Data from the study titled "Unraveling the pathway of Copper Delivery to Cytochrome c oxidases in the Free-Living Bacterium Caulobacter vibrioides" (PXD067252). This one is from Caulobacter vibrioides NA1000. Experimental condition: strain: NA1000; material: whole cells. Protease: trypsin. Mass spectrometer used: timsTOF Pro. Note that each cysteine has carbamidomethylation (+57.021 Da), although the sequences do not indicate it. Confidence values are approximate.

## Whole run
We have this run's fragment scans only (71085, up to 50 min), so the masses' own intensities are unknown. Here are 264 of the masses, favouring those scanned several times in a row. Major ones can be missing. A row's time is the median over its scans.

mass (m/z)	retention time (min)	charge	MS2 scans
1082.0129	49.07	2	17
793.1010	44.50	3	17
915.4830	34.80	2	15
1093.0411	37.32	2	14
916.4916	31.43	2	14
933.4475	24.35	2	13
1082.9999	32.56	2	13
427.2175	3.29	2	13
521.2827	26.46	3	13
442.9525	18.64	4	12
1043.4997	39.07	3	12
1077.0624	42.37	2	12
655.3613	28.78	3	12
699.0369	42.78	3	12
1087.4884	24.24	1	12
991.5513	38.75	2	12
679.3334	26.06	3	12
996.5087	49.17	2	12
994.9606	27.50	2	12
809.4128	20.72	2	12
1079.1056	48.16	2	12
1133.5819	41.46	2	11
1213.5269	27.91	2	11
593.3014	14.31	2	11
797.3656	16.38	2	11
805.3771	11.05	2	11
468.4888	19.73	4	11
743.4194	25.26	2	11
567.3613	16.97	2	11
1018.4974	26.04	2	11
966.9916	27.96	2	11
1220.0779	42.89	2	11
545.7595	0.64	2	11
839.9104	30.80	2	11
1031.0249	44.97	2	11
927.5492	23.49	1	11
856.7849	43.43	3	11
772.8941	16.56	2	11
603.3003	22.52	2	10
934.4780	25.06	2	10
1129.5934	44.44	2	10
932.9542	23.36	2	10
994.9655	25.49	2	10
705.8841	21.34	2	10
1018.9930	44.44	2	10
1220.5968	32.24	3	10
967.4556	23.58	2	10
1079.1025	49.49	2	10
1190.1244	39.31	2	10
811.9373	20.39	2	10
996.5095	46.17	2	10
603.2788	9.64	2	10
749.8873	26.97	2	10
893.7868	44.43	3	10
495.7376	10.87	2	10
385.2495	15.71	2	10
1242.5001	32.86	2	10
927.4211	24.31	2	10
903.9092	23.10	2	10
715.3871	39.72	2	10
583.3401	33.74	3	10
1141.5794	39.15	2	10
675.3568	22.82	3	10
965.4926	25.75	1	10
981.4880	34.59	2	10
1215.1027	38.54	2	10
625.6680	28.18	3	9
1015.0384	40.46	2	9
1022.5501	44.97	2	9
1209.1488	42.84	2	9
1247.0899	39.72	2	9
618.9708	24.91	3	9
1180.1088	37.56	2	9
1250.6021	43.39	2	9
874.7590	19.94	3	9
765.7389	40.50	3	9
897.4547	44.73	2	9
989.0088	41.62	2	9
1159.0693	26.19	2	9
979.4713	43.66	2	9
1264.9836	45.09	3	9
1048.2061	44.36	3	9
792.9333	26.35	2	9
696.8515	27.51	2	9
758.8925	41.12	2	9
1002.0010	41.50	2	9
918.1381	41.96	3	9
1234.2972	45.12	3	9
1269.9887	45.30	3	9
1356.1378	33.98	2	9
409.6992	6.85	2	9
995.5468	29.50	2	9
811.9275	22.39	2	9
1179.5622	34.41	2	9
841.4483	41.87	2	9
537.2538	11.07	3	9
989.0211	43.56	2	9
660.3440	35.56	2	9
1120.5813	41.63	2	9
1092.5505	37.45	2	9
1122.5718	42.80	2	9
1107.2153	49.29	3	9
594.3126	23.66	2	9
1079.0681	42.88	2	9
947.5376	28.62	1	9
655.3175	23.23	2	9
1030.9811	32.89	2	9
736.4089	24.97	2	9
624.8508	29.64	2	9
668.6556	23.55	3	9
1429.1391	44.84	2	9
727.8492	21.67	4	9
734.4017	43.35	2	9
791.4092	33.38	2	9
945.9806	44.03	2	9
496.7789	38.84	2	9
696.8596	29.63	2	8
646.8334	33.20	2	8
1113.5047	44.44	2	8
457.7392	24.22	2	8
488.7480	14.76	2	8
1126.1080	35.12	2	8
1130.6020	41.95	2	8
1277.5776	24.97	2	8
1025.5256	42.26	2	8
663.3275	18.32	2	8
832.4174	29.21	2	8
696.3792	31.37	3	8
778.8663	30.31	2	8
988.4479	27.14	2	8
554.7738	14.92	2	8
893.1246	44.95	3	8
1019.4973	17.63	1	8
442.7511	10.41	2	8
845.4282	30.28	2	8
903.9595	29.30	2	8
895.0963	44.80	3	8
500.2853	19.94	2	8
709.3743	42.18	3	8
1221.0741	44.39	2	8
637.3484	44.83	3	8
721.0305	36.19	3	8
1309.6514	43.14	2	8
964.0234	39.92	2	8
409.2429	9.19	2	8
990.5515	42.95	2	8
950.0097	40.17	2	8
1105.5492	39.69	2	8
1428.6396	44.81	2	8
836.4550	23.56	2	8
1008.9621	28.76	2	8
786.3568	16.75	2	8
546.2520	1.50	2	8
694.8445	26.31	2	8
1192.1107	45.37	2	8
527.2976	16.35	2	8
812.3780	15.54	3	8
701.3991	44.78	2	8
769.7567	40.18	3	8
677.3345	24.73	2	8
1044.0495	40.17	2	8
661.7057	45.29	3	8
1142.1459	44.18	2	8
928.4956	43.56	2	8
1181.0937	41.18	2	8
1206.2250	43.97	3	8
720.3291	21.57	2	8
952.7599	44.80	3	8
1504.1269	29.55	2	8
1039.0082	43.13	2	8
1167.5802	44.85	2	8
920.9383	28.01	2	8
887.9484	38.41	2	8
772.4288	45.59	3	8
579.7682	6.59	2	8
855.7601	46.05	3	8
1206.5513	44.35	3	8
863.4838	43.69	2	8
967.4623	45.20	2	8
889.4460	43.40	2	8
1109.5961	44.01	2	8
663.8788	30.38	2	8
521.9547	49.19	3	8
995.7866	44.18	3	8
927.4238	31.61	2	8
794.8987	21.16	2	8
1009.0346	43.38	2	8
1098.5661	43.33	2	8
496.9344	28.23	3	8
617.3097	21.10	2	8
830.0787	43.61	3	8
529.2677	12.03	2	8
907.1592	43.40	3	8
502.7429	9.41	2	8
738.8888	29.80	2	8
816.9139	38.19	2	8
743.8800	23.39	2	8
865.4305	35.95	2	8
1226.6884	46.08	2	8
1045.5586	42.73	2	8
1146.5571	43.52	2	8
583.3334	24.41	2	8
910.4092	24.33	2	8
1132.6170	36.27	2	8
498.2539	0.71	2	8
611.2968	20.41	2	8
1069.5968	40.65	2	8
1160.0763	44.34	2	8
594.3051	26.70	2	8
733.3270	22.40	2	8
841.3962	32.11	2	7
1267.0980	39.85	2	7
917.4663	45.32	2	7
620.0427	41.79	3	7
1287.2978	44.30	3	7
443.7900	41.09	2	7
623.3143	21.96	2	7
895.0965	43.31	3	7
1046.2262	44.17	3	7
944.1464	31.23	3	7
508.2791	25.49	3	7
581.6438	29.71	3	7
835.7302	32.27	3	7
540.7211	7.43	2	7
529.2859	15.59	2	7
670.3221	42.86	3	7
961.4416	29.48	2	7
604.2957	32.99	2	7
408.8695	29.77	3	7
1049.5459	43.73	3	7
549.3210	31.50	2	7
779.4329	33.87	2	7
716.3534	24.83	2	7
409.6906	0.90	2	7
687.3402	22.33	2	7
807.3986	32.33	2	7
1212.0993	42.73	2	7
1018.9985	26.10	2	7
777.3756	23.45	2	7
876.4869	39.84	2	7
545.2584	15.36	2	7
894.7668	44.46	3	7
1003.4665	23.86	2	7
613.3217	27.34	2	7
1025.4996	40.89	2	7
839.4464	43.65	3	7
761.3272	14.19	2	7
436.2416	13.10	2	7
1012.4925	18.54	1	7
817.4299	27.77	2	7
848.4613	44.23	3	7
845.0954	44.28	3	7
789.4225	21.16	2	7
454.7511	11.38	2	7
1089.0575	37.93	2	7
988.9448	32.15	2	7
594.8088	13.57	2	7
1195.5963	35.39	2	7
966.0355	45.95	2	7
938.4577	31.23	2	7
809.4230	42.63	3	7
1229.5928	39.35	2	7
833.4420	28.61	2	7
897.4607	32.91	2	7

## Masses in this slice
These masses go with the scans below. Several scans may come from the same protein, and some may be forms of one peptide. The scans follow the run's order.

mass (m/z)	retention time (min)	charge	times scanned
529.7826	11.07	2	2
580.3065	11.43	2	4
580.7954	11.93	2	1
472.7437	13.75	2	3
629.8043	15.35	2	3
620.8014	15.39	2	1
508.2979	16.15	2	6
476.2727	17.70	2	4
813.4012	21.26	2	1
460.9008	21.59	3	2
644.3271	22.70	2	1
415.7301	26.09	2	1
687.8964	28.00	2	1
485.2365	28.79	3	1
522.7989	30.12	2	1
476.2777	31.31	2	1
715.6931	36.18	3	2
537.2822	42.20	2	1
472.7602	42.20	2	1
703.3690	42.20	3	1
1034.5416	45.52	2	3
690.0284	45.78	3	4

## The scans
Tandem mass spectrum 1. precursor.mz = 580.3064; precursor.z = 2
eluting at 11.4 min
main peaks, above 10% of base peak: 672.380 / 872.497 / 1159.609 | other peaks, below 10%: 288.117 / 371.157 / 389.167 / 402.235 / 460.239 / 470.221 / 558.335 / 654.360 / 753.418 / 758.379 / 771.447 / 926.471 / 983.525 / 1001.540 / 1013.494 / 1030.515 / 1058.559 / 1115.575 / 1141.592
Assignment: TGETVNRPASK
Chance of being right: 99%
Assigned peaks:
288.12 b3
371.16 b4-H2O
389.17 b4
402.24 y4
470.22 b5-H2O
558.34 y5
672.38 y6
758.38 b7
771.45 y7
872.50 y8
926.47 b9
983.53 y9-H2O
1001.54 y9
1013.49 b10
1058.56 y10
1159.61 precursor

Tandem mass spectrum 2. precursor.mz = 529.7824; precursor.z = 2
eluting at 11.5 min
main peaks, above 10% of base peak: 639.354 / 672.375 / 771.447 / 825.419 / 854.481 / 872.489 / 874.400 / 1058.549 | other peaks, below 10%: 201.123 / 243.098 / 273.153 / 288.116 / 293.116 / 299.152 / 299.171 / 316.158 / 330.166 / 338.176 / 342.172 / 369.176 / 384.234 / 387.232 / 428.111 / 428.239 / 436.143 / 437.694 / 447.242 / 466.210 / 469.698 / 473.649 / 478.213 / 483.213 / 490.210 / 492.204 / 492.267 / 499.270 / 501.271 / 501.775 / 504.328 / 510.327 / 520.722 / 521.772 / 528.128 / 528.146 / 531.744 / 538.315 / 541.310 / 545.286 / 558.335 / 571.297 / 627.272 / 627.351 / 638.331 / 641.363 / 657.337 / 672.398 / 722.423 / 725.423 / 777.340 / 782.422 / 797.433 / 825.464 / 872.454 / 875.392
Relative to scan 1, the neutral mass is about 101.05 Da lighter. The peaks in common include scan 1's y5, y6, y7 and y8. Shifted by that mass: scan 1's b4 to 288.12 (b3 here), b7 to 657.34 (b6 here), b9 to 825.42 (b8 here).
Assignment: GETVNRPASK
Chance of being right: 99%
Assigned peaks:
288.12 b3
330.17 ETV internal
369.18 b4-H2O
428.24 y8-NH3^2+
483.21 b5-H2O
492.27 y9-H2O^2+
501.27 y9^2+
541.31 y5-NH3
558.34 y5
657.34 b6
672.38 y6
771.45 y7
825.42 b8
854.48 y8-H2O
872.49 y8

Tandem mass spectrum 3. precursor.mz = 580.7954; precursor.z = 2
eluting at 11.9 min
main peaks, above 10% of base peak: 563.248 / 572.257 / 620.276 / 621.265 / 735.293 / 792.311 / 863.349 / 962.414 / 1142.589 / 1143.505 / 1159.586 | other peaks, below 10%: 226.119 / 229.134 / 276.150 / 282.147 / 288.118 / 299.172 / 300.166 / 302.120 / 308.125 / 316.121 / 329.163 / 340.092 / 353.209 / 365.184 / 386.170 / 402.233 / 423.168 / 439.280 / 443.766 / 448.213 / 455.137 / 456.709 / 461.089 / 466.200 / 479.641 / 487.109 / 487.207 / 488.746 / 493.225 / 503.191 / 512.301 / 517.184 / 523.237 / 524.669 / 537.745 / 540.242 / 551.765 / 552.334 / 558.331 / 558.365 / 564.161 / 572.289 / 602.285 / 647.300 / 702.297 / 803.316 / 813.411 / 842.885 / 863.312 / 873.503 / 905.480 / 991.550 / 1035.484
Assignment: unassigned

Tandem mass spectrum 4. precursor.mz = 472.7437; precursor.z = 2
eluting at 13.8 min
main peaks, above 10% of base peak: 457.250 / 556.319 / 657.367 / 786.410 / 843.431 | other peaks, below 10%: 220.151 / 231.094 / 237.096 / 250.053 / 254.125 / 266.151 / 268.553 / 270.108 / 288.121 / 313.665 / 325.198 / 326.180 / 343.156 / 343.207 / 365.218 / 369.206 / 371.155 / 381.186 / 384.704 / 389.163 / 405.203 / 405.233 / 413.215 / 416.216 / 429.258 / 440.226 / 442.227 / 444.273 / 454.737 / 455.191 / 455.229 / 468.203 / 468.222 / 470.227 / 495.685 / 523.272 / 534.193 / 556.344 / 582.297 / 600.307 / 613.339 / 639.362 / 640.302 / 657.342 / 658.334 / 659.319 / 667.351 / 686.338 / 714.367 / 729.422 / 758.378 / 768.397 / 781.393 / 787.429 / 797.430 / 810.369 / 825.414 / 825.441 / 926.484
Relative to scan 1, this peptide measures about 215.13 Da lighter. Shared peaks include that scan's b3, b4 and b7. Shifted by that mass: that scan's y5 to 343.21 (y3 here), y6 to 457.25 (y4 here), y7 to 556.32 (y5 here), y8 to 657.37 (y6 here), y9 to 786.41 (y7 here).
Assignment: TGETVNRPA
Chance of being right: 99%
Assigned peaks:
270.11 b3-H2O
288.12 b3
325.20 y3-H2O
326.18 y3-NH3
343.21 y3
371.16 b4-H2O
384.70 y7-H2O^2+
389.16 b4
413.22 y8-H2O^2+
440.23 y4-NH3
457.25 y4
470.23 b5-H2O
556.32 y5
639.36 y6-H2O
657.37 y6
758.38 b7
768.40 y7-H2O
786.41 y7
825.41 y8-H2O
843.43 y8

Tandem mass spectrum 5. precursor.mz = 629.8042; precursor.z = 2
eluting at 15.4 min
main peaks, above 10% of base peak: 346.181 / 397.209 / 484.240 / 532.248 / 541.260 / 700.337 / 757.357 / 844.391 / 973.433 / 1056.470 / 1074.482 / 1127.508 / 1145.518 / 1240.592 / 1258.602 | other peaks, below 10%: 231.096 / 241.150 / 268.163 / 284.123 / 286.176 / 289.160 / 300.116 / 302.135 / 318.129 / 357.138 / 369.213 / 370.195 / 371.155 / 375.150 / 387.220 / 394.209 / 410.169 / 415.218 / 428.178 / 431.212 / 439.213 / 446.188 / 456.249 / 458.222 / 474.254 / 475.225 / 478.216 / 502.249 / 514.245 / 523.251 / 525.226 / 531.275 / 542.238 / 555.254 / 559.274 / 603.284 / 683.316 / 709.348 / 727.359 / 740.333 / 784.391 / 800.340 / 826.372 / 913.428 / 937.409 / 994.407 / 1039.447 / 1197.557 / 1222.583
Assignment: LATESGPAGEGGGR
Chance of being right: 99%
Assigned peaks:
231.10 TE internal
268.16 b3-H2O
284.12 ATE-H2O internal
286.18 b3
289.16 y3
300.12 TES-H2O internal
302.14 ATE internal
318.13 TES internal
346.18 y4
371.16 ESGP internal
375.15 TESG internal
397.21 b4-H2O
415.22 b4
474.25 a5
475.23 y5
478.22 y11-H2O^2+
484.24 b5-H2O
502.25 b5
531.28 a6
532.25 y6
541.26 b6-H2O
559.27 b6
603.28 y7
683.32 y8-NH3
700.34 y8
709.35 b8-H2O
727.36 b8
740.33 y9-NH3
757.36 y9
784.39 b9
826.37 y10-H2O
844.39 y10
913.43 b10
973.43 y11
1056.47 y12-H2O
1074.48 y12
1127.51 y13-H2O
1145.52 y13
1258.60 precursor

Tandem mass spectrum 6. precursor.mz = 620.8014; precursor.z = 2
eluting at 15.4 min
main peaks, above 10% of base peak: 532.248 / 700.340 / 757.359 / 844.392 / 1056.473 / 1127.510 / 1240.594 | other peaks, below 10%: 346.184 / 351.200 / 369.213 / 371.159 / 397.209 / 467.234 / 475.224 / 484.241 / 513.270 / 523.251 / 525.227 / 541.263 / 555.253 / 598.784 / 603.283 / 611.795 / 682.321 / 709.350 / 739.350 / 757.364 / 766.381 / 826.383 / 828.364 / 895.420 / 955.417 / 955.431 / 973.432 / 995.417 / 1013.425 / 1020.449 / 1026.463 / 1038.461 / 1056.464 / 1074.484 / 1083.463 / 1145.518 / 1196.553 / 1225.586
Assignment: not identified

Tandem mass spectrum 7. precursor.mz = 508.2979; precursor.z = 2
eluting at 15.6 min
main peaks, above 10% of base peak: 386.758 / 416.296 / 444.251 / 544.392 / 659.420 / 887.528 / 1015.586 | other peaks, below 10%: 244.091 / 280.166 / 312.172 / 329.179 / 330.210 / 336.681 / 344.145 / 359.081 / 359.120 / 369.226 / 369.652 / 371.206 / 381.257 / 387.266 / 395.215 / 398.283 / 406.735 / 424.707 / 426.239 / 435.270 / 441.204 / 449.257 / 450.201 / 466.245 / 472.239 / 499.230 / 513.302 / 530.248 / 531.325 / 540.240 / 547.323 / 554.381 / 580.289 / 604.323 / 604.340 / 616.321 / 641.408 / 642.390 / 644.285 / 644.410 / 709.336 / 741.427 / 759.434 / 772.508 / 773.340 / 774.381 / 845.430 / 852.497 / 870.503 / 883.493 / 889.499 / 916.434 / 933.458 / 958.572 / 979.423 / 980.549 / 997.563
Assignment: GADIDKLRK
Chance of being right: 99%
Assigned peaks:
244.09 b3
330.21 y5^2+
344.15 DID internal
386.76 y6^2+
416.30 y3
426.24 b8-H2O^2+
435.27 y7-H2O^2+
472.24 DIDK internal
544.39 y4
641.41 y5-H2O
642.39 y5-NH3
659.42 y5
772.51 y6
870.50 y7-NH3
887.53 y7
958.57 y8
1015.59 precursor

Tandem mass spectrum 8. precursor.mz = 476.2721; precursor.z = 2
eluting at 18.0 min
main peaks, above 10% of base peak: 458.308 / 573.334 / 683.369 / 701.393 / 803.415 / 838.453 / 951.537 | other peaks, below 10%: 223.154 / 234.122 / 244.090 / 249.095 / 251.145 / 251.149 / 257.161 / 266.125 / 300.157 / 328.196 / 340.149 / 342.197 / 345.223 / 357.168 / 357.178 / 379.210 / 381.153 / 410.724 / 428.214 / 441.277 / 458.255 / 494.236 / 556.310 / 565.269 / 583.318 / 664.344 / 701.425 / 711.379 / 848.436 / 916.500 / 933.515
Assignment: LHQDLAVR
Chance of being right: 99%
Assigned peaks:
223.15 a2
244.09 QD internal
251.15 b2
257.16 y2-NH3
266.13 HQ internal
300.16 DLA internal
328.20 y3-NH3
342.20 y6-H2O^2+
345.22 y3
357.18 QDL internal
379.21 b3
381.15 HQD internal
410.72 y7-H2O^2+
428.21 QDLA internal
441.28 y4-NH3
458.31 y4
494.24 b4
556.31 y5-NH3
573.33 y5
701.39 y6
838.45 y7
951.54 precursor

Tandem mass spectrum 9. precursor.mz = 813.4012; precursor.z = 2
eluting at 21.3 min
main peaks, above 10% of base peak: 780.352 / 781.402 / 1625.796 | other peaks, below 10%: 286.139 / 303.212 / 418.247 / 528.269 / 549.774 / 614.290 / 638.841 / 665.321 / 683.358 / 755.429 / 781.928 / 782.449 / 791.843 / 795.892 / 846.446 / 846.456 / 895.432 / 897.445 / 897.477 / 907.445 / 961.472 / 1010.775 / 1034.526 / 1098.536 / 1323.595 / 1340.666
Assignment: GEVLEHDPM[+15.9949]ALDKR
Chance of being right: 99%
Assigned peaks:
286.14 b3
303.21 y2
418.25 y3
528.27 b5
549.77 y9^2+
614.29 y10^2+
665.32 b6
780.35 b7
781.40 precursor-CH4SO^2+
782.45 y7-CH4SO
846.45 y7
897.48 y8-CH4SO
961.47 y8
1098.54 y9
1323.60 b12
1340.67 y11
1625.80 precursor

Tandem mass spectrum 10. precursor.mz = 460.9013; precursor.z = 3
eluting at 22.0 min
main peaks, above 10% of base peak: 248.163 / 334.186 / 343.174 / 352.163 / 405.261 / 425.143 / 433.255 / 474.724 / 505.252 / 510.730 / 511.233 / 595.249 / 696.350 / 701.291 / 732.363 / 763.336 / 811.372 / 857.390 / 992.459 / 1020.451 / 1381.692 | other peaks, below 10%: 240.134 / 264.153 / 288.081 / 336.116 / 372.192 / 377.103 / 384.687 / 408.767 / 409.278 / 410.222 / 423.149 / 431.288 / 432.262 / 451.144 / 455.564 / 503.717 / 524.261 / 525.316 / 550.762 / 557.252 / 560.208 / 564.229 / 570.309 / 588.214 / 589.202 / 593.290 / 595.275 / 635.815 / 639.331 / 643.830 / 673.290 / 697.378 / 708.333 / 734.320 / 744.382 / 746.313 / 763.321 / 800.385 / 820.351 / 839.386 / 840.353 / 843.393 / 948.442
Assignment: no confident match

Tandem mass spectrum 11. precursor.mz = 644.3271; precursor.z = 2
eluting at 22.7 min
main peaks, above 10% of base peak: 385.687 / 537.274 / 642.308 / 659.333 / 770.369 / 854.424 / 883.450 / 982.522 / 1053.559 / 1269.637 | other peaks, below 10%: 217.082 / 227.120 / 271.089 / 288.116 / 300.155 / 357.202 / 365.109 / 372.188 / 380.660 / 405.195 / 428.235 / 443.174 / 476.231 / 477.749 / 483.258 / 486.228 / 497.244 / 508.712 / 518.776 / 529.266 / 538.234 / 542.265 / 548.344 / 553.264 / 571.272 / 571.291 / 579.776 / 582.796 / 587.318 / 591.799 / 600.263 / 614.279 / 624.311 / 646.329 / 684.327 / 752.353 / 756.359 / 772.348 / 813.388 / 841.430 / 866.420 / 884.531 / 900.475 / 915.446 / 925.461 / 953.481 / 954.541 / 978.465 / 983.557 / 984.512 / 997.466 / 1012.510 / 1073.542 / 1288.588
Assignment: KPETDAQLVAES
Chance of being right: 99%
Assigned peaks:
217.08 y2-H2O
288.12 y3-H2O
300.16 VAE internal
385.69 b7^2+
405.20 y4
443.17 PETD internal
483.26 b9-NH3^2+
518.78 b10-NH3^2+
553.26 b5-H2O
571.27 b5
582.80 b11-H2O^2+
591.80 b11^2+
642.31 b6
646.33 y6
752.35 b7-H2O
770.37 b7
866.42 b8-NH3
883.45 b8
915.45 y9-H2O
982.52 b9
1053.56 b10

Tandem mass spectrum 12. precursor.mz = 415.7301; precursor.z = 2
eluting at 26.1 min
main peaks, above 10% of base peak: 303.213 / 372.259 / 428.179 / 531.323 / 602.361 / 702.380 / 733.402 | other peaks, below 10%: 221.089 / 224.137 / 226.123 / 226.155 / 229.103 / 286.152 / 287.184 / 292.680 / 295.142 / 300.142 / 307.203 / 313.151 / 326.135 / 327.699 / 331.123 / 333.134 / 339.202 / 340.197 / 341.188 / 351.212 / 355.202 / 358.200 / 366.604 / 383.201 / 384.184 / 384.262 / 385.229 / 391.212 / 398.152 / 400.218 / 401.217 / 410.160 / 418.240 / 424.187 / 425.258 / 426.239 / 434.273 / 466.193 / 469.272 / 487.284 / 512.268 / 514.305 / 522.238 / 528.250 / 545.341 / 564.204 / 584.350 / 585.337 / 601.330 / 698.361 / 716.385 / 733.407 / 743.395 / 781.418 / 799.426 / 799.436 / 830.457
Relative to scan 9, this peptide measures about 795.34 Da lighter. Shared peaks include scan 9's y2 and y3. Shifted by that mass: that scan's b12 to 528.25 (b5 here).
Assignment: PMALDKR
Chance of being right: 98%
Assigned peaks:
229.10 b2
292.68 y5-H2O^2+
300.14 b3
303.21 y2
358.20 y6-H2O^2+
401.22 y3-NH3
418.24 y3
514.31 y4-NH3
528.25 b5
531.32 y4
584.35 y5-H2O
585.34 y5-NH3
602.36 y5
716.39 y6-NH3
733.40 y6
830.46 precursor

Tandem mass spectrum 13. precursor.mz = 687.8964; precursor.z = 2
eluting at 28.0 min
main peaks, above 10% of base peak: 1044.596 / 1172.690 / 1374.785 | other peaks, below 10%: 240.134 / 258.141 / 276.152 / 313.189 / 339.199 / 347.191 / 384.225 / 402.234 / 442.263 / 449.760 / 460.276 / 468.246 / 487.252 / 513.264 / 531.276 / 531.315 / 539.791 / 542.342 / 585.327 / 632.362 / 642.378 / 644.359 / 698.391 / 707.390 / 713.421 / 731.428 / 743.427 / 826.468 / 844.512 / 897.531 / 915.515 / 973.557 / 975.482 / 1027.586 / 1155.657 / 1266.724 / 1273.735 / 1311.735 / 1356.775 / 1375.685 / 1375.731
Assignment: TTKAELVTAIAEK
Chance of being right: 99%
Assigned peaks:
258.14 y2-H2O
276.15 y2
313.19 b3-H2O
347.19 y3
384.23 b4-H2O
402.23 b4
442.26 y4-H2O
460.28 y4
513.26 b5-H2O
531.28 b5
531.32 y5
632.36 y6
644.36 b6
713.42 y7-H2O
731.43 y7
743.43 b7
826.47 b8-H2O
844.51 y8
915.52 b9
973.56 y9
1044.60 y10
1155.66 y11-NH3
1172.69 y11
1273.74 y12
1374.79 precursor

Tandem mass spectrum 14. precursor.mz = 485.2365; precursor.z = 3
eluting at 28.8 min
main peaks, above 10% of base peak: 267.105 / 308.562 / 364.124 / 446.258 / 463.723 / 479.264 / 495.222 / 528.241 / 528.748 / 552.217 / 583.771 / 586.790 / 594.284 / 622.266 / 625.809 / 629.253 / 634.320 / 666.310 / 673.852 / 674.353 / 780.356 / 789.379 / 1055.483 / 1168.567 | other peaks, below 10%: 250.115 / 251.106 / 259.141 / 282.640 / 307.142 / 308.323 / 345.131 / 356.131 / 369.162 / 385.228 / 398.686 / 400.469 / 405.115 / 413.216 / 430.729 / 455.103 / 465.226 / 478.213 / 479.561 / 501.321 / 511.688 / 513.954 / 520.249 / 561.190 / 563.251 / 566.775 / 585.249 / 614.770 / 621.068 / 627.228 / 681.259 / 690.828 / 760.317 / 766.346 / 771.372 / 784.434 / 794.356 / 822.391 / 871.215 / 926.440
Relative to scan 9, the neutral mass is about 172.10 Da lighter. Shared peaks include scan 9's b7. Shifted by that mass, divided by the ion's charge: scan 9's y7 to 674.35 (y6 here), y8 to 789.38 (y7 here), y9 to 926.44 (y8 here), y9^2+ to 463.72 (y8^2+ here), y10^2+ to 528.24 (y9^2+ here).
Assignment: GEVLEHDPMALDK
Chance of being right: 99%
Assigned peaks:
446.26 y4
463.72 y8^2+
479.56 precursor-NH3^3+
495.22 LEHD internal
528.24 y9^2+
528.75 y9^2+ M+1
625.81 y11-NH3^2+
634.32 y11^2+
674.35 y6
771.37 y7-H2O
780.36 b7
789.38 y7
926.44 y8
1055.48 y9
1168.57 y10

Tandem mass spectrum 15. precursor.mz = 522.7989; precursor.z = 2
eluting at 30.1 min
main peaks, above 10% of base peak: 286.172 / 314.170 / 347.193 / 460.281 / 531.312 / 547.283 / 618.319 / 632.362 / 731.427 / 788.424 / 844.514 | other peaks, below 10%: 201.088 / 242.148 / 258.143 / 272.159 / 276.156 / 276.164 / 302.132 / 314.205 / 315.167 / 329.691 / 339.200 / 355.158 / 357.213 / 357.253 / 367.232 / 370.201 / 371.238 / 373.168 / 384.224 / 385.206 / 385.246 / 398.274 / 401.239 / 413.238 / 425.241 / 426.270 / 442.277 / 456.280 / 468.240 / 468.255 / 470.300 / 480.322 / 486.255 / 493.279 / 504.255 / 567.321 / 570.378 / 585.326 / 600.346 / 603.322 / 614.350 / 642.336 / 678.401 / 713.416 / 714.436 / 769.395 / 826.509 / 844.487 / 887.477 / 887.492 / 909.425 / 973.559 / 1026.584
Against scan 13, this peptide measures about 330.19 Da lighter. Shared peaks include scan 13's y2, y3, y4, y5, y6, y7, y8 and y9. Moved by the same mass: that scan's b5 to 201.09 (b2 here), b6 to 314.17 (b3 here), b7 to 413.24 (b4 here), b9 to 585.33 (b6 here).
Assignment: AELVTAIAEK
Chance of being right: 99%
Assigned peaks:
201.09 b2
258.14 y2-H2O
272.16 VTA internal
276.16 y2
286.17 a3
314.17 b3
314.21 LVT internal
347.19 y3
357.21 y7-H2O^2+
385.21 AIAE internal
385.25 a4
413.24 b4
460.28 y4
531.31 y5
567.32 b6-H2O
585.33 b6
614.35 y6-H2O
632.36 y6
713.42 y7-H2O
731.43 y7
826.51 y8-H2O
844.51 y8
973.56 y9
Likely co-fragmented peptide: GVVGLAGVDTR (2+), giving y2 276.16, b5 426.27, y5 547.28, y6 618.32, y8 788.42, y9 887.49

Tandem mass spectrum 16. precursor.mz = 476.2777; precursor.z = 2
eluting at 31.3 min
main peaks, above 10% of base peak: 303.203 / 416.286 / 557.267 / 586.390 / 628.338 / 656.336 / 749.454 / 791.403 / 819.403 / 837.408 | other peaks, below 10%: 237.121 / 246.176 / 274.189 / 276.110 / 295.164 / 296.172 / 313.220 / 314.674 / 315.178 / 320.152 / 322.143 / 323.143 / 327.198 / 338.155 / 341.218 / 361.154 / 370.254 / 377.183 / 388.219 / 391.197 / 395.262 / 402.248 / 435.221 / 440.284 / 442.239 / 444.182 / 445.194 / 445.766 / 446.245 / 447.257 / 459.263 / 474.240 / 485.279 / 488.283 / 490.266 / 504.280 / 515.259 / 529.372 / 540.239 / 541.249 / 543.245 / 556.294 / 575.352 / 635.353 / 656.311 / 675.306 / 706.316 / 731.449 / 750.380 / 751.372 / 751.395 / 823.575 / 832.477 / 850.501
Assignment: TTYGIIGVK
Chance of being right: 99%
Assigned peaks:
303.20 y3
341.22 GIIG internal
416.29 y4
435.22 TYGI internal
447.26 YGII internal
529.37 y5
586.39 y6
749.45 y7
850.50 y8

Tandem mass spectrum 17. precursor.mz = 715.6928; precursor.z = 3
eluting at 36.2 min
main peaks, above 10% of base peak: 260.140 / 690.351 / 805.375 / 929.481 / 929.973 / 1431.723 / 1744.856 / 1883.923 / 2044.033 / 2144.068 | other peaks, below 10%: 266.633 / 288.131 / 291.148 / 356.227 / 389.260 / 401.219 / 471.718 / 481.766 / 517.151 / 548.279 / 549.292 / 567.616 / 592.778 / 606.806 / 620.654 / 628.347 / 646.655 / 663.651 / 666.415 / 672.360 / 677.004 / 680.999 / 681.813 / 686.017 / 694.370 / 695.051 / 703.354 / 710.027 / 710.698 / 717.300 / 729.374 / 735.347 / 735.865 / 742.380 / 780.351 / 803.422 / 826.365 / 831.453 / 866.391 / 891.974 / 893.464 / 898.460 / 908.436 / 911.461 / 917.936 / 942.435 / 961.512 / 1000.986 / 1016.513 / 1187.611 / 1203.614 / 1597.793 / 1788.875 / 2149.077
Assignment: TWIFKGEVLEHDPM[+15.9949]ALDK
Chance of being right: 99%
Assigned peaks:
260.14 a2
288.13 b2
401.22 b3
471.72 y8^2+
548.28 b4
592.78 y10^2+
690.35 y6
703.35 y13-CH4SO^2+
710.03 precursor-NH3^3+
735.35 y13^2+
805.38 y7
929.48 y16^2+
942.44 y8
961.51 b8
1597.79 y14
1744.86 y15
1883.92 b16
2044.03 y17

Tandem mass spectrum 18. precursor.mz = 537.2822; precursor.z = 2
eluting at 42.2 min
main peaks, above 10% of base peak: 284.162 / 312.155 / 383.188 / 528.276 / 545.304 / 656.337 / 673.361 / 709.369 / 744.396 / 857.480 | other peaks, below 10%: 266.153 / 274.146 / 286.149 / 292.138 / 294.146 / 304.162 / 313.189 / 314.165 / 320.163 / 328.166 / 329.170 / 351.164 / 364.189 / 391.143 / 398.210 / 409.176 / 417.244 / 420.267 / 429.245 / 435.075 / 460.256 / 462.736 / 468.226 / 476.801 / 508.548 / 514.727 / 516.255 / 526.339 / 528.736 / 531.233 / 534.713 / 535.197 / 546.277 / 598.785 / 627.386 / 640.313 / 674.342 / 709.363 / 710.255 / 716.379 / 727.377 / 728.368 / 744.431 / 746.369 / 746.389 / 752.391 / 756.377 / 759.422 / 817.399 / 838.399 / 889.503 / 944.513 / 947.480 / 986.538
Assignment: ESIAQQLER
Chance of being right: 99%
Assigned peaks:
286.15 y2-H2O
304.16 y2
312.16 b3-H2O
313.19 IAQ internal
364.19 y6-NH3^2+
383.19 b4-H2O
417.24 y3
429.25 y7^2+
528.28 precursor-H2O^2+
545.30 y4
656.34 y5-NH3
673.36 y5
727.38 y6-NH3
744.40 y6
752.39 b7-H2O
857.48 y7
944.51 y8

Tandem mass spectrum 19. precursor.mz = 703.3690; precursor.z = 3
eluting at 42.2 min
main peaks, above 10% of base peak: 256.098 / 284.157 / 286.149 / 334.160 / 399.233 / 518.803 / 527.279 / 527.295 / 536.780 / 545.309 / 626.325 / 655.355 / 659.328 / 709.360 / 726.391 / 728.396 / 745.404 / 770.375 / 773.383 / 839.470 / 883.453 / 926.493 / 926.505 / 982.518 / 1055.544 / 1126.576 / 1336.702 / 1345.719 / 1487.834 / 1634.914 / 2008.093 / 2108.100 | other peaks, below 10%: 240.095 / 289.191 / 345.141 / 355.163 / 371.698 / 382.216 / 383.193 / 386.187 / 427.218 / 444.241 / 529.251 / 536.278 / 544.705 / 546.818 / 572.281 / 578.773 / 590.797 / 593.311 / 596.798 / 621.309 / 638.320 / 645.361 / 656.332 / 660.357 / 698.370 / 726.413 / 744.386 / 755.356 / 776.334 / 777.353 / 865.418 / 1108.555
Assignment: not identified

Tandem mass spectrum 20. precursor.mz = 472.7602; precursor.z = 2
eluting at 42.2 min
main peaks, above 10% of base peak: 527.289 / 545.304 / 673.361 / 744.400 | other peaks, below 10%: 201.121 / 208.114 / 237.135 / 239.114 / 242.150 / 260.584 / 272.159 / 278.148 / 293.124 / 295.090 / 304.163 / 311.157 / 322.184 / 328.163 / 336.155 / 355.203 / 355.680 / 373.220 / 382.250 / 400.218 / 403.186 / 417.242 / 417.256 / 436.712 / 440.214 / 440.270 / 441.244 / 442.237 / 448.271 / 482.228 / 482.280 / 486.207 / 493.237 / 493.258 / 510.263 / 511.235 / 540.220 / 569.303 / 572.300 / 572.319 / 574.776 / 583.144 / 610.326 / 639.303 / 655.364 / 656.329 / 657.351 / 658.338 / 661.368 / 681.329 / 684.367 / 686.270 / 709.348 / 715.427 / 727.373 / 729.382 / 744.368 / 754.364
Compared with scan 18, the neutral mass is about 129.04 Da lighter. Shared peaks include scan 18's y2, y3, y4, y5 and y6.
Assignment: SIAQQLER
Chance of being right: 99%
Assigned peaks:
201.12 b2
242.15 QL internal
272.16 b3
304.16 y2
328.16 AQQ internal
400.22 b4
417.24 y3
441.24 IAQQ internal
510.26 b5-H2O
527.29 y4-H2O
545.30 y4
656.33 y5-NH3
673.36 y5
727.37 y6-NH3
744.40 y6

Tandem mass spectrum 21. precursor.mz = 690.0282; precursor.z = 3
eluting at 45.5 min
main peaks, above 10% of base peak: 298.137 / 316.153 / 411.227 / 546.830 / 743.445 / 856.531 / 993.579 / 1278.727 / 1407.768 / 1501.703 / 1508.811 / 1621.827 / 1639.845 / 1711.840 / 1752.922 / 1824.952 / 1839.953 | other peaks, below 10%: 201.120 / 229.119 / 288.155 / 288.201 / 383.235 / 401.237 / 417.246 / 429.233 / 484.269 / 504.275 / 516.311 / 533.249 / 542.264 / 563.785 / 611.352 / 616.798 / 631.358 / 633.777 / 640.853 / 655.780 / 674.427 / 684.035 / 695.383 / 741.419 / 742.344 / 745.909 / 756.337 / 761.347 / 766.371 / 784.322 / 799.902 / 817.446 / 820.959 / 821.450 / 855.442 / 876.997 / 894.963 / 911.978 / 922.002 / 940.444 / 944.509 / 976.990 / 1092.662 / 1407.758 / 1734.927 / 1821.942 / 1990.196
Assignment: DLSIMTEGEVHLNIVEIR
Chance of being right: 99%
Assigned peaks:
201.12 a2
229.12 b2
288.16 a3
288.20 y2
298.14 b3-H2O
316.15 b3
401.24 a4
411.23 b4-H2O
417.25 y3
429.23 b4
516.31 y4
542.26 b5-H2O
546.83 y9^2+
611.35 y10^2+
631.36 y11-NH3^2+
684.04 precursor-H2O^3+
695.38 y12-H2O^2+
743.45 y6
745.91 y13-H2O^2+
856.53 y7
911.98 y16-NH3^2+
993.58 y8
1092.66 y9
1278.73 y11
1407.76 y12
1508.81 y13
1621.83 y14-H2O
1639.85 y14
1734.93 y15-H2O
1752.92 y15
1821.94 y16-H2O
1839.95 y16

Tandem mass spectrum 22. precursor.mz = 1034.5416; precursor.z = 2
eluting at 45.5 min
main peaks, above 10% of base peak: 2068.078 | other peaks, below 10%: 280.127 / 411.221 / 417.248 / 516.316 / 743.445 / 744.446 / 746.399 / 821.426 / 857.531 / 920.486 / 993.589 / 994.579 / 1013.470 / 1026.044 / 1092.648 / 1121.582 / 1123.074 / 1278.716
The same neutral mass as scan 21, at another charge and at about the same time. The peaks in common include scan 21's y3, y4, y6, y8, y9 and y11.
Assignment: DLSIMTEGEVHLNIVEIR
Chance of being right: 90%
Assigned peaks:
411.22 b4-H2O
417.25 y3
516.32 y4
743.45 y6
746.40 y13-NH3^2+
920.49 y16^2+
993.59 y8
1092.65 y9
1278.72 y11
2068.08 precursor

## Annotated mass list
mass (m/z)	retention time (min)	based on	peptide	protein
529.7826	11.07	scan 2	GETVNRPASK	hup
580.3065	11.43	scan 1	TGETVNRPASK	hup
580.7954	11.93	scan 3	unknown	-
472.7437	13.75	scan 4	TGETVNRPA	hup
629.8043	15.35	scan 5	LATESGPAGEGGGR	rpsC
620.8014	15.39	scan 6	unknown	-
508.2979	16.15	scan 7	GADIDKLRK	rpsC
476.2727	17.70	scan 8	LHQDLAVR	rpsC
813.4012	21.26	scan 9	GEVLEHDPM[+15.9949]ALDKR	rpsC
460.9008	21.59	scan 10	unknown	-
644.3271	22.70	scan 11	KPETDAQLVAES	rpsC
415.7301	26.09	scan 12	PMALDKR	rpsC
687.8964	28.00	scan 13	TTKAELVTAIAEK	hup
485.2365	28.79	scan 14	GEVLEHDPMALDK	rpsC
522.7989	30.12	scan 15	AELVTAIAEK	hup
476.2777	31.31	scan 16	TTYGIIGVK	rpsC
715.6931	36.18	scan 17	TWIFKGEVLEHDPM[+15.9949]ALDK	rpsC
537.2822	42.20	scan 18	ESIAQQLER	rpsC
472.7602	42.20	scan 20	SIAQQLER	rpsC
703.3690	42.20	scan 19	unknown	-
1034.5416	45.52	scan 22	DLSIMTEGEVHLNIVEIR	rpsC
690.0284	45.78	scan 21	DLSIMTEGEVHLNIVEIR	rpsC

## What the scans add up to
- Scans 1, 2, 4, 13 and 15: 5 peptides of DNA-binding protein HU (hup, B8GX11). These scans cover residues 2-14 and 66-76 of its 92 residues.
- Scans 5, 7, 8, 9, 11, 12, 14, 16, 17, 18, 20, 21 and 22: 12 peptides of Small ribosomal subunit protein uS3 (rpsC, B8H4E0). These scans cover residues 33-40, 81-126 and 191-232 of its 250 residues.